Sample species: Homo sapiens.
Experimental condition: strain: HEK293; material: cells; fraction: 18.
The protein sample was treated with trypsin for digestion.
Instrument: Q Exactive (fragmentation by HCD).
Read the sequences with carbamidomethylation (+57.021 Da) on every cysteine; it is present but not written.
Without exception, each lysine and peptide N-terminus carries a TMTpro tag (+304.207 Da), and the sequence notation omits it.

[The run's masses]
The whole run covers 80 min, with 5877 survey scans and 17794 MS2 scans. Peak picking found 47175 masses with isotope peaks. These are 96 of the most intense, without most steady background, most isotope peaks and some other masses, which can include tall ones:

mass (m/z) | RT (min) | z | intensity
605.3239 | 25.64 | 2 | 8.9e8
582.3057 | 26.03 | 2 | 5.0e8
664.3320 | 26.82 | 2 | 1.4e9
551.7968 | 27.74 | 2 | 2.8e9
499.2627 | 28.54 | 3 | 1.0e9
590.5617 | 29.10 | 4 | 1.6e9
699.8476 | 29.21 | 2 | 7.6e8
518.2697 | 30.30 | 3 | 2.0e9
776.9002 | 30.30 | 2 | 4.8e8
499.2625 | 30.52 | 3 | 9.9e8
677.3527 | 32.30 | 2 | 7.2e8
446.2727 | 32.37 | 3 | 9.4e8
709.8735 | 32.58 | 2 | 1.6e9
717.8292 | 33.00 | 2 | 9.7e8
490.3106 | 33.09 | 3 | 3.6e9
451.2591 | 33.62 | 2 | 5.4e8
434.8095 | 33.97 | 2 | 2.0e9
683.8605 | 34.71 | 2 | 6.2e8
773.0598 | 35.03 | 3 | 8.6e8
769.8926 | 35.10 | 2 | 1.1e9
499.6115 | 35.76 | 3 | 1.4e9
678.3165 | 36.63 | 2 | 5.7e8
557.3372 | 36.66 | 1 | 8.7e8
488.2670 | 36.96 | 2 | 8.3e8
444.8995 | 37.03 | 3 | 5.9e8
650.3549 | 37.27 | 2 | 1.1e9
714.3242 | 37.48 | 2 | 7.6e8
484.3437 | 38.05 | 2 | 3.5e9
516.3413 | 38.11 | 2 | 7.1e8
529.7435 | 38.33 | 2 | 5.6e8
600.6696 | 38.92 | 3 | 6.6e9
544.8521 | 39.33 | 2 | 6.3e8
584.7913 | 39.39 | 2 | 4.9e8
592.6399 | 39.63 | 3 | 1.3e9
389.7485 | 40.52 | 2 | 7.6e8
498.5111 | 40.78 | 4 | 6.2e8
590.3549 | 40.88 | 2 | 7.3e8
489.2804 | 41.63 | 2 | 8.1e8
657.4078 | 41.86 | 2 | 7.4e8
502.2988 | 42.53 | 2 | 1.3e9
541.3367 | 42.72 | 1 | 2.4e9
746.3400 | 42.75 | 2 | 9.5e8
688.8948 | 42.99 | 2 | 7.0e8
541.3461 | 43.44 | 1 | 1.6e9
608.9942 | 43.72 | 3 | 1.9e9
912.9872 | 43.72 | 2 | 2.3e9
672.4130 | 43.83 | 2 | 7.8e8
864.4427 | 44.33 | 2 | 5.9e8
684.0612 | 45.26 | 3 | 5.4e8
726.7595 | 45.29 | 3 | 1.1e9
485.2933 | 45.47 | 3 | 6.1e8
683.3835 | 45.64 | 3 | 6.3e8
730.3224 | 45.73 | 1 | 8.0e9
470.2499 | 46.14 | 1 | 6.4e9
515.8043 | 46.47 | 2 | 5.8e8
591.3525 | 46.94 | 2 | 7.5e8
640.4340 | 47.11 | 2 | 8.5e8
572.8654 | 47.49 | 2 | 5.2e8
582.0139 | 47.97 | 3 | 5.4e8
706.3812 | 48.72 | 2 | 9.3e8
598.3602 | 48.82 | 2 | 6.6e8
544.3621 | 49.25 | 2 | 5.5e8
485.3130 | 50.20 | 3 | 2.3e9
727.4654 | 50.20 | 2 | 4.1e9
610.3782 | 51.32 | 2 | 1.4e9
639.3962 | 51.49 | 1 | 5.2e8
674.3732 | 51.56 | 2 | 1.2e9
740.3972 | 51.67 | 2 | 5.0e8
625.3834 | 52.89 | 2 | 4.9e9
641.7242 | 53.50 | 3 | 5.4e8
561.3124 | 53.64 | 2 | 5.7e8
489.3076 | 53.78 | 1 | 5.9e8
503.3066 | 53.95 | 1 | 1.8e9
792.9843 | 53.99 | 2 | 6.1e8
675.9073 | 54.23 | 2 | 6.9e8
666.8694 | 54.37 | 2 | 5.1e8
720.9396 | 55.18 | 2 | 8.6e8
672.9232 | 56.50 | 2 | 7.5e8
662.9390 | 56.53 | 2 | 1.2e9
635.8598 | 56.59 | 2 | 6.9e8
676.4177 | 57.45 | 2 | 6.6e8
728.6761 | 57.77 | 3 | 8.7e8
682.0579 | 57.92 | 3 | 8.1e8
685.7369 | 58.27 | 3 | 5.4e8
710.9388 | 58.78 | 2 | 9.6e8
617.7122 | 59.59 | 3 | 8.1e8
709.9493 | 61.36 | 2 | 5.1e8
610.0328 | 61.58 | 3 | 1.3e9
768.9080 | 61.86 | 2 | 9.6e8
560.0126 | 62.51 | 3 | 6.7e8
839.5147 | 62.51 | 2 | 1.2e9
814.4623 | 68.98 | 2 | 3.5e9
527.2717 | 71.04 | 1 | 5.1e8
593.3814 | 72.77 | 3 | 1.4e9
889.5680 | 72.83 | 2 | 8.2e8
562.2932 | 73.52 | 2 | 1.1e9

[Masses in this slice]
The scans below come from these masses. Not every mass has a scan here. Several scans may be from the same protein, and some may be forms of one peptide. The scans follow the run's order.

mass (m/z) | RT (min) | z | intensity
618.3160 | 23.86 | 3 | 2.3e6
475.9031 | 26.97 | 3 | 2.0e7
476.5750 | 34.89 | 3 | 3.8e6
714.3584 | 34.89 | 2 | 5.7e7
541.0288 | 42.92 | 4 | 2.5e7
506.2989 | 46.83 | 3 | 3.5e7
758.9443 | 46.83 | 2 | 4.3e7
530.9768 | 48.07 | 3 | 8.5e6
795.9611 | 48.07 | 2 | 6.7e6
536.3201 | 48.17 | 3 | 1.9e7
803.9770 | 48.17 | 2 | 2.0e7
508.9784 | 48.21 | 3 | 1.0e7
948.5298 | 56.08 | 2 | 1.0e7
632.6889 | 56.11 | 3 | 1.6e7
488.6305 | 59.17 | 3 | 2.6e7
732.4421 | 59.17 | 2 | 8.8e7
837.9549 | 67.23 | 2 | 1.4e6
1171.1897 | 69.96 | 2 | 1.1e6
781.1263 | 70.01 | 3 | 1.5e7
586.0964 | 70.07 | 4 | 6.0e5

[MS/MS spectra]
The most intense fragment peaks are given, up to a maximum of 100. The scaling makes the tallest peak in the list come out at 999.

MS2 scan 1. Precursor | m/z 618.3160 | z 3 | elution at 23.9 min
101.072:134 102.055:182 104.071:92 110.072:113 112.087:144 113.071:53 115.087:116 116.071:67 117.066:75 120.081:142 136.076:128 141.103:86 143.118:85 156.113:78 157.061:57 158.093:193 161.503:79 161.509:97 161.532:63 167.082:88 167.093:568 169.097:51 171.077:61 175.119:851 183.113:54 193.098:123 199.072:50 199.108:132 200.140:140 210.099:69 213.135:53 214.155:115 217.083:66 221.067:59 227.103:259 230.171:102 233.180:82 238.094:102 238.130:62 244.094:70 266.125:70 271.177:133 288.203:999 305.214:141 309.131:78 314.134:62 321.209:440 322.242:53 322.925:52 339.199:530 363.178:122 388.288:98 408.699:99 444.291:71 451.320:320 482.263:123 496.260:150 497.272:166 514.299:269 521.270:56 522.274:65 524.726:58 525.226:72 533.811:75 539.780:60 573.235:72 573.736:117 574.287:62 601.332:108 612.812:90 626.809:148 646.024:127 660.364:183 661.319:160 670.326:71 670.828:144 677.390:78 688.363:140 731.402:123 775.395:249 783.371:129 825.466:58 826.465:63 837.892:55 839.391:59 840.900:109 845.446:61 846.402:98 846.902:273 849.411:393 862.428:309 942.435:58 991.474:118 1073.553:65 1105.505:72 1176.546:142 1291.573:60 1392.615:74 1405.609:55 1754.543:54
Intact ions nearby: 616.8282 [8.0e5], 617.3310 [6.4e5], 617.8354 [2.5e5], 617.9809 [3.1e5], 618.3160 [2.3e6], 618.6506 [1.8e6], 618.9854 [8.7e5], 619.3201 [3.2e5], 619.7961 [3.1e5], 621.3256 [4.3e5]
Peak identities: 102.055 is immonium E, 112.087 is immonium R-NH3, 158.093 is y1-NH3+, 175.119 is y1+, 199.072 is internal TD-H2O, 199.108 is internal PE-CO, 217.083 is internal TD, 227.103 is internal PE, 244.094 is internal NE, 271.177 is y2-NH3+, 288.203 is y2+, 305.214 is whole tag, 314.134 is internal SPE, 339.199 is b3++, 496.260 is b6++, 497.272 is y4-NH3+, 514.299 is y4+, 539.780 is b7++, 574.287 is b8-H2O++, 601.332 is y5+, 626.809 is b9++, 660.364 is b3-NH3+, 661.319 is b10-H2O++, 670.326 is b10++, 677.390 is b3+, 688.363 is y6+, 731.402 is b4-NH3+, 775.395 is y7+, 783.371 is b12++, 845.446 is b5-NH3+, 862.428 is y8+, 991.474 is y9+, 1105.505 is y10+, 1176.546 is y11+, 1291.573 is y12+, 1392.615 is y13+
Match: RTDANESSSSPEIR [very strong, 99%]
Source protein: Lethal(3)malignant brain tumor-like protein 3 (L3MBTL3, Q96JM7)

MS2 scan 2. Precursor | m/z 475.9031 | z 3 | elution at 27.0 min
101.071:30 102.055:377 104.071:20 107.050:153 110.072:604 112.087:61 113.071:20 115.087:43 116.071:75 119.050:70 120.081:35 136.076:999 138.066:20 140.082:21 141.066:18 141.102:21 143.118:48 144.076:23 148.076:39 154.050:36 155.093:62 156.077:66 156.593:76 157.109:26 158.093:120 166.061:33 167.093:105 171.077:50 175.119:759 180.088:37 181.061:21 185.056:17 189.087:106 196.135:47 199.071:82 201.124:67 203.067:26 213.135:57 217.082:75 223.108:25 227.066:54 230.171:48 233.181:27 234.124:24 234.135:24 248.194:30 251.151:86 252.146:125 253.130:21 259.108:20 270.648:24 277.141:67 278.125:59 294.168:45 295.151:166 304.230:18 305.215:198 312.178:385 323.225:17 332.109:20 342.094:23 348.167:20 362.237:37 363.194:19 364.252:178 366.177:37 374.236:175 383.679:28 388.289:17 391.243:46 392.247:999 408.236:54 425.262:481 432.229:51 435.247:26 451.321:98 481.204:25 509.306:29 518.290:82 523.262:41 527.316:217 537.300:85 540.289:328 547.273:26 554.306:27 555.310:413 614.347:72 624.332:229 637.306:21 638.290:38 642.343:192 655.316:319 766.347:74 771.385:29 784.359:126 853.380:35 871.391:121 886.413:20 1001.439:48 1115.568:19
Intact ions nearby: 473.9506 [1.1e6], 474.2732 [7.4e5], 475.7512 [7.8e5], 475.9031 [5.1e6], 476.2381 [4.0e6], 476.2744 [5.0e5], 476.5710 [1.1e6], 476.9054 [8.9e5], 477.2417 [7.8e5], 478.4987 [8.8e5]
Peak identities: 102.055 is immonium E, 110.072 is immonium H, 112.087 is immonium R-NH3, 136.076 is immonium Y, 156.593 is y2++, 157.109 is y1-H2O+, 158.093 is y1-NH3+, 175.119 is y1+, 189.087 is internal SE-CO, 199.071 is internal SE-H2O, 213.135 is y3++, 217.082 is internal SE, 251.151 is internal IH, 270.648 is y4++, 294.168 is y2-H2O+, 295.151 is y2-NH3+, 305.215 is whole tag, 312.178 is y2+, 332.109 is internal SED, 364.252 is a1+, 366.177 is internal DIH, 383.679 is y6-H2O++, 392.247 is b1+, 408.236 is y3-NH3+, 425.262 is y3+, 481.204 is internal DDIH, 523.262 is y4-NH3+, 527.316 is a2+, 537.300 is b2-H2O+, 540.289 is y4+, 555.310 is b2+, 614.347 is a3+, 624.332 is b3-H2O+, 637.306 is y5-H2O+, 638.290 is y5-NH3+, 642.343 is b3+, 655.316 is y5+, 766.347 is y6-H2O+, 771.385 is b4+, 784.359 is y6+, 853.380 is y7-H2O+, 871.391 is y7+, 886.413 is b5+, 1001.439 is b6+
Match: SYSEDDIHR [very strong, 99%]
Source protein: YTH domain-containing family protein 2 (YTHDF2, Q9Y5A9) (or a close relative)

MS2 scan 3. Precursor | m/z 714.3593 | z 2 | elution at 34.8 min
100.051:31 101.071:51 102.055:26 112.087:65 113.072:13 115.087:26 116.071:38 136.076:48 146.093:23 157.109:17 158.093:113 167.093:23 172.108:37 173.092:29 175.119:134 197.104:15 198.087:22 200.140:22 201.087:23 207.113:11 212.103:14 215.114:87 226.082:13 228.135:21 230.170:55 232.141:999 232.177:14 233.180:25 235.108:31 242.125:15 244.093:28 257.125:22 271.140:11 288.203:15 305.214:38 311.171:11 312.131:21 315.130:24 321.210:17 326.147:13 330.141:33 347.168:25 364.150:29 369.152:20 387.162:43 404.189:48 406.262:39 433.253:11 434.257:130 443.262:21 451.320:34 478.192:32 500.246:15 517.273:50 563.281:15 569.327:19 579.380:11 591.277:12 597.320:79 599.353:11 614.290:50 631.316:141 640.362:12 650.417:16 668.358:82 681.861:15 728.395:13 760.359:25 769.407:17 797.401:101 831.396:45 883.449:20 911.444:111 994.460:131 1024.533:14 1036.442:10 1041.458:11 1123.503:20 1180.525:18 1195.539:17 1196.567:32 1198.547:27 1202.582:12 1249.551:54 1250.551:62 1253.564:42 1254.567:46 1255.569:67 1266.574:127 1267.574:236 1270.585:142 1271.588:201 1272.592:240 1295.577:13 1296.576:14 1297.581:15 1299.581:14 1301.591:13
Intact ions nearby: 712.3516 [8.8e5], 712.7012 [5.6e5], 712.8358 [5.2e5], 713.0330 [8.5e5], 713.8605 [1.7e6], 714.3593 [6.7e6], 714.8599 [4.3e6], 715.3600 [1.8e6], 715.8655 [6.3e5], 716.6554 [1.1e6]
Peak identities: 102.055 is immonium E, 112.087 is immonium R-NH3, 136.076 is immonium Y, 157.109 is y1-H2O+, 158.093 is y1-NH3+, 173.092 is internal AE-CO, 175.119 is y1+, 200.140 is internal NI-CO, 201.087 is internal AE, 207.113 is internal YA-CO, 215.114 is y2-NH3+, 226.082 is internal EN-H2O, 228.135 is internal NI, 232.141 is y2+, 235.108 is internal YA, 244.093 is internal EN, 305.214 is whole tag, 315.130 is internal AEN, 330.141 is y3-NH3+, 347.168 is y3+, 364.150 is internal YAE, 387.162 is y4-NH3+, 404.189 is y4+, 406.262 is a1+, 434.257 is b1+, 478.192 is internal YAEN, 500.246 is y5-NH3+, 517.273 is y5+, 569.327 is a2+, 597.320 is b2+, 614.290 is y6-NH3+, 631.316 is y6+, 640.362 is a3+, 668.358 is b3+, 760.359 is y7+, 769.407 is a4+, 797.401 is b4+, 831.396 is y8+, 883.449 is a5+, 911.444 is b5+, 994.460 is y9+, 1024.533 is b6+, 1196.567 is b8+
Match: EYAENIGDGR [very strong, 99%]
Source protein: Beta-catenin-like protein 1 (CTNNBL1, Q8WYA6)

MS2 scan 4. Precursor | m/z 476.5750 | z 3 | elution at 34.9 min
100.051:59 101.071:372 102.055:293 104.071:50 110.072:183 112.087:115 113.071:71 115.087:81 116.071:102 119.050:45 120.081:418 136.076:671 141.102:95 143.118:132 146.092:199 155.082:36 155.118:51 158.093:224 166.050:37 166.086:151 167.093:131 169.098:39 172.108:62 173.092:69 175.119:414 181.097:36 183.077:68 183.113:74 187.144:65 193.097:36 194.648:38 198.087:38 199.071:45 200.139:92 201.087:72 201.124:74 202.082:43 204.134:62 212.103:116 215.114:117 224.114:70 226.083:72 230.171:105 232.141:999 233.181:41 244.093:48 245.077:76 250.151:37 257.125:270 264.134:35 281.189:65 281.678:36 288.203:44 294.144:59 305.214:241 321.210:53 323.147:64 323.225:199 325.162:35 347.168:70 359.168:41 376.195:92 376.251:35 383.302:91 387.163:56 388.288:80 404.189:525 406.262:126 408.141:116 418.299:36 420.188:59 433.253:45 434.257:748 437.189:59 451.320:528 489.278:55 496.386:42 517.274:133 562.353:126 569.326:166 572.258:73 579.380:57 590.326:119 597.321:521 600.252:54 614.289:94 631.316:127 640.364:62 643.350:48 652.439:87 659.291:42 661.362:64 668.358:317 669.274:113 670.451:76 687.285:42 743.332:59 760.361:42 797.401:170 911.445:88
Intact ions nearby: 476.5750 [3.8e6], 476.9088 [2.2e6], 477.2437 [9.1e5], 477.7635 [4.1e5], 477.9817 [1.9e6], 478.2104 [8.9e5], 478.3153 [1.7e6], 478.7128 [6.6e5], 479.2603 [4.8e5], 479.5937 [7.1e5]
The same neutral mass as scan 3, at another charge and at about the same time. Shared peaks include that scan's b5+, y1+, y2+, y3+, y4+, y5+, y6+ and y7+.
Peak identities: 102.055 is immonium E, 112.087 is immonium R-NH3, 136.076 is immonium Y, 158.093 is y1-NH3+, 173.092 is internal AE-CO, 175.119 is y1+, 183.077 is internal AE-H2O, 201.087 is internal AE, 215.114 is y2-NH3+, 226.083 is internal EN-H2O, 232.141 is y2+, 244.093 is internal EN, 305.214 is whole tag, 347.168 is y3+, 387.163 is y4-NH3+, 404.189 is y4+, 406.262 is a1+, 434.257 is b1+, 517.274 is y5+, 569.326 is a2+, 597.321 is b2+, 614.289 is y6-NH3+, 631.316 is y6+, 640.364 is a3+, 668.358 is b3+, 743.332 is y7-NH3+, 760.361 is y7+, 797.401 is b4+, 911.445 is b5+
Match: EYAENIGDGR [very strong, 99%]
Source protein: Beta-catenin-like protein 1 (CTNNBL1, Q8WYA6)

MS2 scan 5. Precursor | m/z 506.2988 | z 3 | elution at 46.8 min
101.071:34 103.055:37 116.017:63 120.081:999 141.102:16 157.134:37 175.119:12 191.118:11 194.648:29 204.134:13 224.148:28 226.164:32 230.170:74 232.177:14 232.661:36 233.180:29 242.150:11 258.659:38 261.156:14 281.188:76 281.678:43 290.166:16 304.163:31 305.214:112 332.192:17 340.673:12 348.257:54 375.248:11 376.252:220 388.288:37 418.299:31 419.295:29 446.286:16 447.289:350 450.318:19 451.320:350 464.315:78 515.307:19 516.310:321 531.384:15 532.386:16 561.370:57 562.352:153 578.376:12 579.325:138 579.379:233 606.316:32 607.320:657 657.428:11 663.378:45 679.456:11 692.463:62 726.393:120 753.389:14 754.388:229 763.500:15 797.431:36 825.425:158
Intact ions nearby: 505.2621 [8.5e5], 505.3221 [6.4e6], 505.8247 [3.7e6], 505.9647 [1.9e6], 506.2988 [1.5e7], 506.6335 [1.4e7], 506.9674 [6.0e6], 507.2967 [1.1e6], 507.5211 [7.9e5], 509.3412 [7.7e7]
Peak identities: 101.071 is immonium Q, 120.081 is immonium F, 226.164 is y1++, 242.150 is internal IQ, 281.678 is y2-NH3++, 305.214 is whole tag, 348.257 is a1+, 376.252 is b1+, 419.295 is a2+, 447.289 is b2+, 451.320 is y1+, 561.370 is y2-H2O+, 562.352 is y2-NH3+, 579.325 is a3+, 579.379 is y2+, 607.320 is b3+, 692.463 is y3+, 726.393 is a4+, 754.388 is b4+, 763.500 is y4+, 797.431 is a5+, 825.425 is b5+
Match: AACFAIQK [very strong, 99%]
Source protein: Serine palmitoyltransferase 1 (SPTLC1, O15269)

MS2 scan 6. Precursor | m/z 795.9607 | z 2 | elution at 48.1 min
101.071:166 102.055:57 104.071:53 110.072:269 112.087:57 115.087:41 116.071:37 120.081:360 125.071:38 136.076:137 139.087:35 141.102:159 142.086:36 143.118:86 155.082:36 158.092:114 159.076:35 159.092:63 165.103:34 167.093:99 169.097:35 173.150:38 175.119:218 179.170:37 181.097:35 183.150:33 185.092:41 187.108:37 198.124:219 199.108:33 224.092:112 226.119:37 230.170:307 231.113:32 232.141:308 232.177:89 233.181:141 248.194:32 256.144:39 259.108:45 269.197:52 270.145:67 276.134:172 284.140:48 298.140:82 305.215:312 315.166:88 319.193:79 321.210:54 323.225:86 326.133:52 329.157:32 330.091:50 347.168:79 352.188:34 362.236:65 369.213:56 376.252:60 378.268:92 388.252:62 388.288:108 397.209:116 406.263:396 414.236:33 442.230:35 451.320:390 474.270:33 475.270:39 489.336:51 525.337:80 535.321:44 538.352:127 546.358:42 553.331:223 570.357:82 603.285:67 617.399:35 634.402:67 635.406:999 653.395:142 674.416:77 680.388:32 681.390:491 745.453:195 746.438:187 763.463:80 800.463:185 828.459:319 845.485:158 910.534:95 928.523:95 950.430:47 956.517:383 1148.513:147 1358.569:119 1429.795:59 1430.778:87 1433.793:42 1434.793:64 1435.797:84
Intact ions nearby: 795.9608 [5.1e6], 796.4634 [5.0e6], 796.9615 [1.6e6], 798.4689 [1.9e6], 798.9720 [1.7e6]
Peak identities: 101.071 is immonium Q, 120.081 is immonium F, 185.092 is internal PS, 198.124 is internal QP-CO, 226.119 is internal QP, 276.134 is internal FQ, 305.215 is whole tag, 378.268 is a1+, 406.263 is b1+, 451.320 is y1+, 525.337 is a2+, 535.321 is b2-H2O+, 538.352 is y2+, 553.331 is b2+, 617.399 is y3-H2O+, 635.406 is y3+, 653.395 is a3+, 681.390 is b3+, 745.453 is y4-H2O+, 746.438 is y4-NH3+, 763.463 is y4+, 800.463 is a4+, 828.459 is b4+, 910.534 is y5+, 928.523 is a5+, 956.517 is b5+
Match: TFQFQPSK [very strong, 99%]
Source protein: Scavenger receptor class B member 1 (SCARB1, Q8WTV0)

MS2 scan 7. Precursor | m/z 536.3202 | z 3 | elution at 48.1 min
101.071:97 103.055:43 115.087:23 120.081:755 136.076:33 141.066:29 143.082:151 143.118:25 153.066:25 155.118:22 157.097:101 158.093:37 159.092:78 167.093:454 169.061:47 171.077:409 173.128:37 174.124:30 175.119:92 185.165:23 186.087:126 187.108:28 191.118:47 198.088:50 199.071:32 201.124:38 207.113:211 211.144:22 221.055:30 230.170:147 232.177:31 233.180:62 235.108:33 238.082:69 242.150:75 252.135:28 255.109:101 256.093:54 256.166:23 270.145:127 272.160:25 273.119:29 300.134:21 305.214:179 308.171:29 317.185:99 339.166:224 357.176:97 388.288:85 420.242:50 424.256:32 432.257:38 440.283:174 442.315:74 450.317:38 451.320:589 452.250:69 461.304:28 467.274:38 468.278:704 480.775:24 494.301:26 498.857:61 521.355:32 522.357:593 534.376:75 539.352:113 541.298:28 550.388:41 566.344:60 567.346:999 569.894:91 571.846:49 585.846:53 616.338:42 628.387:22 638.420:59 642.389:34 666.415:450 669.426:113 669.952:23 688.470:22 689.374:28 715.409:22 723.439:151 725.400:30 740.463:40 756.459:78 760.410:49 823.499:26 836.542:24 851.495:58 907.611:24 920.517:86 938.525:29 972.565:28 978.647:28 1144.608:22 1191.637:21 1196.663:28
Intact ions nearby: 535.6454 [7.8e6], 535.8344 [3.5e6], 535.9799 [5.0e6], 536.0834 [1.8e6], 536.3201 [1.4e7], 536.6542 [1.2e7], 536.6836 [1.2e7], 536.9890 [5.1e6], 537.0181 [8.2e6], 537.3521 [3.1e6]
Peak identities: 101.071 is immonium Q, 120.081 is immonium F, 136.076 is immonium Y, 157.097 is internal VG, 158.093 is internal GQ-CO, 186.087 is internal GQ, 207.113 is internal SF-CO, 235.108 is internal SF, 255.109 is internal GQS-H2O, 256.166 is internal VVG, 273.119 is internal GQS, 305.214 is whole tag, 440.283 is a1+, 451.320 is y1+, 468.278 is b1+, 522.357 is y2+, 539.352 is a2+, 567.346 is b2+, 638.420 is a3+, 666.415 is b3+, 669.426 is y3+, 723.439 is b4+, 756.459 is y4+, 823.499 is a5+, 851.495 is b5+, 920.517 is b6-H2O+, 938.525 is b6+
Match: YVVGQSFAK [very strong, 99%]
Source protein: ATP-dependent clpX-like chaperone, mitochondrial (CLPX, O76031)

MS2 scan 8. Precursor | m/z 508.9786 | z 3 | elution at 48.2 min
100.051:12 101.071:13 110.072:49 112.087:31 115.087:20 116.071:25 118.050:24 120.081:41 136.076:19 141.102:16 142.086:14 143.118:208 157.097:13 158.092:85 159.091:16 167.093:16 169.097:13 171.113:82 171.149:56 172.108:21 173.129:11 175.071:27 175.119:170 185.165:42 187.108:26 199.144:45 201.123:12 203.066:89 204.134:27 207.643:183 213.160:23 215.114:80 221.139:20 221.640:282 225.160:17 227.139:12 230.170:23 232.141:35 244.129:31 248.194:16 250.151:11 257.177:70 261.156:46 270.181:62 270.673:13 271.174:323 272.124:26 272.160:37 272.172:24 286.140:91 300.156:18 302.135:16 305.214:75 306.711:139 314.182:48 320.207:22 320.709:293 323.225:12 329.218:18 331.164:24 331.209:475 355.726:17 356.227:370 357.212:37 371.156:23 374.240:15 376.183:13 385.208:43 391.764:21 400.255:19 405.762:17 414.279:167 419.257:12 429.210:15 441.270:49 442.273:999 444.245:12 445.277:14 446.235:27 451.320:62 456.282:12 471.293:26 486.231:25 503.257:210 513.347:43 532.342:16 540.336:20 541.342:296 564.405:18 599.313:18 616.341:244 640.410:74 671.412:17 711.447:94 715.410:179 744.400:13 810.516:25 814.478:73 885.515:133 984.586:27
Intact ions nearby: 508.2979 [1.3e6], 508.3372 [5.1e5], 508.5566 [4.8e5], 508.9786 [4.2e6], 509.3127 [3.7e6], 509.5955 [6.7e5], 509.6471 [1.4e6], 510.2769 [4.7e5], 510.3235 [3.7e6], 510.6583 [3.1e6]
Peak identities: 110.072 is immonium H, 112.087 is immonium R-NH3, 143.118 is internal VA-CO, 157.097 is internal VG, 158.092 is y1-NH3+, 171.113 is internal VA, 171.149 is internal VV-CO, 175.119 is y1+, 185.165 is internal VL-CO, 199.144 is internal VV, 213.160 is internal VL, 215.114 is y2-NH3+, 221.640 is b1++, 232.141 is y2+, 270.181 is internal VVA, 271.174 is b2++, 272.124 is internal GDV, 286.140 is internal LGD, 305.214 is whole tag, 314.182 is y3-NH3+, 320.709 is b3++, 331.209 is y3+, 356.227 is b4++, 385.208 is internal VLGD, 405.762 is b5++, 414.279 is a1+, 429.210 is y4-NH3+, 442.273 is b1+, 446.235 is y4+, 486.231 is y5-NH3+, 503.257 is y5+, 513.347 is a2+, 541.342 is b2+, 599.313 is y6-NH3+, 616.341 is y6+, 640.410 is b3+, 711.447 is b4+, 715.410 is y7+, 810.516 is b5+, 814.478 is y8+, 885.515 is y9+, 984.586 is y10+
Match: HVVAVVLGDVGR [very strong, 99%]
Source protein: Chitobiosyldiphosphodolichol beta-mannosyltransferase (ALG1, Q9BT22)

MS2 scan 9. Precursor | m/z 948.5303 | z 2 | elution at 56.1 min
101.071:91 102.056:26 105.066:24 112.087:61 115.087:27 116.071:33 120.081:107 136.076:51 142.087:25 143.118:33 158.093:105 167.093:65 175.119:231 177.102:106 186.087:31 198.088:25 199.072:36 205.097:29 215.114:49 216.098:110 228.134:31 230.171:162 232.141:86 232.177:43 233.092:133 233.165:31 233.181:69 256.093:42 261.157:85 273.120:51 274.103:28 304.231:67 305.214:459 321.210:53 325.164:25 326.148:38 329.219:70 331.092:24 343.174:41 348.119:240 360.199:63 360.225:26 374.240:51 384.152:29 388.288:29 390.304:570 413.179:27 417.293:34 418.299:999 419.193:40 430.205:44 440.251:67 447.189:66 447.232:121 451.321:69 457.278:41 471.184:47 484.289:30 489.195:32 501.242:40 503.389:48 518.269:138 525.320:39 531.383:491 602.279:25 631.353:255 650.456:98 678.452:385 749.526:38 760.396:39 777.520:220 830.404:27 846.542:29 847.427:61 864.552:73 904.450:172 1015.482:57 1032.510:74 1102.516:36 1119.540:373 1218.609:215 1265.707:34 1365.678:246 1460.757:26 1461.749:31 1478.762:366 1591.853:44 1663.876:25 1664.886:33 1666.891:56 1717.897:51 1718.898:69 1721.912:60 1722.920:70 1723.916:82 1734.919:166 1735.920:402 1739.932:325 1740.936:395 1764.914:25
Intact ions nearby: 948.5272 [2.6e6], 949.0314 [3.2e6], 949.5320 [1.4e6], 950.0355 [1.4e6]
Peak identities: 101.071 is immonium Q, 102.056 is immonium E, 112.087 is immonium R-NH3, 120.081 is immonium F, 158.093 is y1-NH3+, 175.119 is y1+, 186.087 is internal QG, 198.088 is internal SQ-H2O, 215.114 is y2-NH3+, 216.098 is internal SQ, 232.141 is y2+, 256.093 is internal GSE-H2O, 273.120 is internal SQG, 274.103 is internal GSE, 305.214 is whole tag, 343.174 is y3-NH3+, 360.199 is y3+, 390.304 is a1+, 418.299 is b1+, 430.205 is y4-NH3+, 447.232 is y4+, 501.242 is y5-NH3+, 503.389 is a2+, 518.269 is y5+, 531.383 is b2+, 631.353 is y6+, 650.456 is a3+, 678.452 is b3+, 749.526 is a4+, 760.396 is y7+, 777.520 is b4+, 830.404 is y8-NH3+, 846.542 is b5-H2O+, 847.427 is y8+, 864.552 is b5+, 904.450 is y9+, 1015.482 is y10-NH3+, 1032.510 is y10+, 1102.516 is y11-NH3+, 1119.540 is y11+, 1218.609 is y12+, 1265.707 is b9+, 1365.678 is y13+, 1460.757 is y14-H2O+, 1461.749 is y14-H2O+ M+1, 1478.762 is y14+
Match: ILFVSQGSEIASQGR [very strong, 99%]
Source protein: Ufm1-specific protease 2 (UFSP2, Q9NUQ7)

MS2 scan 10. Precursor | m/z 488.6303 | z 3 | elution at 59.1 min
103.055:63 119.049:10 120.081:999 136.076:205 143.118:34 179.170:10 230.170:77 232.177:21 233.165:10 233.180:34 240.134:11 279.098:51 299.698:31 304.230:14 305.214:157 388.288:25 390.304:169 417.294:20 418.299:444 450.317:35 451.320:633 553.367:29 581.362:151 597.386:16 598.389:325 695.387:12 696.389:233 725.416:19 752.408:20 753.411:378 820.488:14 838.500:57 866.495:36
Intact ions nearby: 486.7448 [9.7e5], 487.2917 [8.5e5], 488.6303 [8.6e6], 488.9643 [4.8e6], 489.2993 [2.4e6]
Peak identities: 120.081 is immonium F, 136.076 is immonium Y, 279.098 is internal YD, 299.698 is y2++, 305.214 is whole tag, 390.304 is a1+, 418.299 is b1+, 451.320 is y1+, 553.367 is a2+, 581.362 is b2+, 598.389 is y2+, 696.389 is b3+, 725.416 is a4+, 753.411 is b4+, 838.500 is a5+, 866.495 is b5+
Match: LYDGLFK [very strong, 99%]
Source protein: DNA damage-binding protein 1 (DDB1, Q16531)

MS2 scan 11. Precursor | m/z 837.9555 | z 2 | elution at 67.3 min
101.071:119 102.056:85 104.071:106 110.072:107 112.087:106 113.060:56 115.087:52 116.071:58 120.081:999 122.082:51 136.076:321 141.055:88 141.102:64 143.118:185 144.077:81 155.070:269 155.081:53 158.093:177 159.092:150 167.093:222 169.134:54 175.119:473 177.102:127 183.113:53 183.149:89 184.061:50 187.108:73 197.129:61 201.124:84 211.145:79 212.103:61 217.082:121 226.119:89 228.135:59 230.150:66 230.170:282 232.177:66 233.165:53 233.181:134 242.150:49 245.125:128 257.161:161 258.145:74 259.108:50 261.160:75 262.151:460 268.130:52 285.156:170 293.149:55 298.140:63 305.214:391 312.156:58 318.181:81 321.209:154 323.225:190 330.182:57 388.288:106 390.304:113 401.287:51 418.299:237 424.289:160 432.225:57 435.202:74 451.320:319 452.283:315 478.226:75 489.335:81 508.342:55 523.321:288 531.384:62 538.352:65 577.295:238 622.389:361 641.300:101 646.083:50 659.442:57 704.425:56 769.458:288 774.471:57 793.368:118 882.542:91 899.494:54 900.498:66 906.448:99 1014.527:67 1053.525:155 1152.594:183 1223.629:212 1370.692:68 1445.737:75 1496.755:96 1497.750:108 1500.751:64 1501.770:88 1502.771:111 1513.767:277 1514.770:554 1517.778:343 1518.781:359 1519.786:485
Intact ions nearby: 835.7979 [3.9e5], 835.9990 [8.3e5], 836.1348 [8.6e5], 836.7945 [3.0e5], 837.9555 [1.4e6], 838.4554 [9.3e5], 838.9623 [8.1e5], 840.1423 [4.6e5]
Peak identities: 102.056 is immonium E, 112.087 is immonium R-NH3, 120.081 is immonium F, 158.093 is y1-NH3+, 175.119 is y1+, 245.125 is y2-NH3+, 262.151 is y2+, 305.214 is whole tag, 318.181 is internal AVF, 424.289 is a1+, 452.283 is b1+, 478.226 is y4+, 523.321 is b2+, 577.295 is y5+, 622.389 is b3+, 769.458 is b4+, 793.368 is y7+, 882.542 is b5+, 906.448 is y8+, 1053.525 is y9+, 1152.594 is y10+, 1223.629 is y11+
Match: FAVFLSEVSESR [very strong, 99%]
Source protein: Volume-regulated anion channel subunit LRRC8E (LRRC8E, Q6NSJ5)

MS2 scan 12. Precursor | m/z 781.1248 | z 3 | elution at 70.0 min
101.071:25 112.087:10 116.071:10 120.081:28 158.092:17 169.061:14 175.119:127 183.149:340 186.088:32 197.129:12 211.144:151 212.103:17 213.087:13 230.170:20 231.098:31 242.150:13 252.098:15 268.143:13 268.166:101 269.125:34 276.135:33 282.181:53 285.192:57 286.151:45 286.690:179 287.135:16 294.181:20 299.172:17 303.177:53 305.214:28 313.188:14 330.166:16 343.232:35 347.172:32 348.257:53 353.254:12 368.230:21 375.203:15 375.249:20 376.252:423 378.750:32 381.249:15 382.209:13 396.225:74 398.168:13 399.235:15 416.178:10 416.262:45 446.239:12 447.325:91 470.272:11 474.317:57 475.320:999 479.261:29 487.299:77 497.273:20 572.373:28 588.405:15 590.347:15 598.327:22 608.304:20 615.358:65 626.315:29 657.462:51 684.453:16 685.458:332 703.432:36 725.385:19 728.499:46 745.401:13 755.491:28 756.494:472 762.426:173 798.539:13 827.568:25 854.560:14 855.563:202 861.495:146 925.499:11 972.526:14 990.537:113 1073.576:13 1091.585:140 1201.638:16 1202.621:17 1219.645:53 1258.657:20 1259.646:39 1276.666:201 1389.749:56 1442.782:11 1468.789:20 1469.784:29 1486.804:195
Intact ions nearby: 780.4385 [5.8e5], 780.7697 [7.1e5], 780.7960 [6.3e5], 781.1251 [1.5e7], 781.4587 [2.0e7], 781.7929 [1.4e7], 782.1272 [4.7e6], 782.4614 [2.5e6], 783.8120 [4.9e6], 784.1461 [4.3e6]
Peak identities: 101.071 is immonium Q, 112.087 is immonium R-NH3, 120.081 is immonium F, 158.092 is y1-NH3+, 175.119 is y1+, 183.149 is internal PL-CO, 186.088 is internal GQ, 197.129 is internal VP, 211.144 is internal PL, 213.087 is internal TE-H2O, 231.098 is internal TE, 242.150 is internal LQ, 268.166 is internal AVP, 269.125 is internal GQT-H2O, 276.135 is internal FQ, 282.181 is internal PLA, 286.151 is y2-NH3+, 287.135 is internal GQT, 299.172 is internal LGQ, 303.177 is y2+, 305.214 is whole tag, 313.188 is internal QAL, 330.166 is internal TEV, 347.172 is internal FQA, 348.257 is a1+, 375.203 is internal VFQ, 376.252 is b1+, 381.249 is internal VPLA, 396.225 is internal PLGQ, 399.235 is y3-NH3+, 416.178 is internal GQTE, 416.262 is y3+, 446.239 is internal VFQA, 447.325 is a2+, 470.272 is y4-NH3+, 475.320 is b2+, 487.299 is y4+, 497.273 is internal PLGQT, 572.373 is b3+, 598.327 is y5-NH3+, 615.358 is y5+, 626.315 is internal PLGQTE, 657.462 is a4+, 685.458 is b4+, 728.499 is a5+, 745.401 is y6-NH3+, 756.494 is b5+, 762.426 is y6+, 827.568 is a6+, 855.563 is b6+, 861.495 is y7+, 972.526 is y8-H2O+, 990.537 is y8+, 1073.576 is y9-H2O+, 1091.585 is y9+, 1201.638 is y10-H2O+, 1202.621 is y10-NH3+, 1219.645 is y10+, 1258.657 is y11-H2O+, 1259.646 is y11-NH3+, 1276.666 is y11+, 1389.749 is y12+, 1468.789 is y13-H2O+, 1469.784 is y13-NH3+, 1486.804 is y13+
Match: AVPLAVPLGQTEVFQALQR [very strong, 99%]
Source protein: THO complex subunit 6 (THOC6, Q86W42)

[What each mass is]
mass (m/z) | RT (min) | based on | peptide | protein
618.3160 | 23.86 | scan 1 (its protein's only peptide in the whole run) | RTDANESSSSPEIR | L3MBTL3 (rests on one peptide)
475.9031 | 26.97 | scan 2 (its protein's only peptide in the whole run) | SYSEDDIHR | YTHDF2 (or a close relative) (rests on one peptide)
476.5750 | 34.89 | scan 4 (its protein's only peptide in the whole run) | EYAENIGDGR | CTNNBL1 (rests on one peptide)
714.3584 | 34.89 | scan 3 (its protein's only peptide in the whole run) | EYAENIGDGR | CTNNBL1 (rests on one peptide)
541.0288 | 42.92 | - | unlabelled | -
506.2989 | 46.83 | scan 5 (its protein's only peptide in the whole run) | AACFAIQK | SPTLC1 (rests on one peptide)
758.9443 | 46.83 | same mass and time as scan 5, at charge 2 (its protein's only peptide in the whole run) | AACFAIQK | SPTLC1 (rests on one peptide)
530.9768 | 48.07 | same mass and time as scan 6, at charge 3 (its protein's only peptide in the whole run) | TFQFQPSK | SCARB1 (rests on one peptide)
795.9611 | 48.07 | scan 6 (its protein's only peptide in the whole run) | TFQFQPSK | SCARB1 (rests on one peptide)
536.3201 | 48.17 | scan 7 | YVVGQSFAK | CLPX
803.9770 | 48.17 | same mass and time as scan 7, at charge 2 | YVVGQSFAK | CLPX
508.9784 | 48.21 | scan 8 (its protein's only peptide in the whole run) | HVVAVVLGDVGR | ALG1 (rests on one peptide)
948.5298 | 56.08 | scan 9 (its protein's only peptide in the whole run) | ILFVSQGSEIASQGR | UFSP2 (rests on one peptide)
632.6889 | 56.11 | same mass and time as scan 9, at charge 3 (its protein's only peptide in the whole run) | ILFVSQGSEIASQGR | UFSP2 (rests on one peptide)
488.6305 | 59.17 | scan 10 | LYDGLFK | DDB1
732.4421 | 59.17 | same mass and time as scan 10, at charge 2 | LYDGLFK | DDB1
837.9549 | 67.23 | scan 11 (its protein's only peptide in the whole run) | FAVFLSEVSESR | LRRC8E (rests on one peptide)
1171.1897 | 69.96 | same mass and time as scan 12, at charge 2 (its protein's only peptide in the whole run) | AVPLAVPLGQTEVFQALQR | THOC6 (rests on one peptide)
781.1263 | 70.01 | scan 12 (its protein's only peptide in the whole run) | AVPLAVPLGQTEVFQALQR | THOC6 (rests on one peptide)
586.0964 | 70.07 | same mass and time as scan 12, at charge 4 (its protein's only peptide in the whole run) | AVPLAVPLGQTEVFQALQR | THOC6 (rests on one peptide)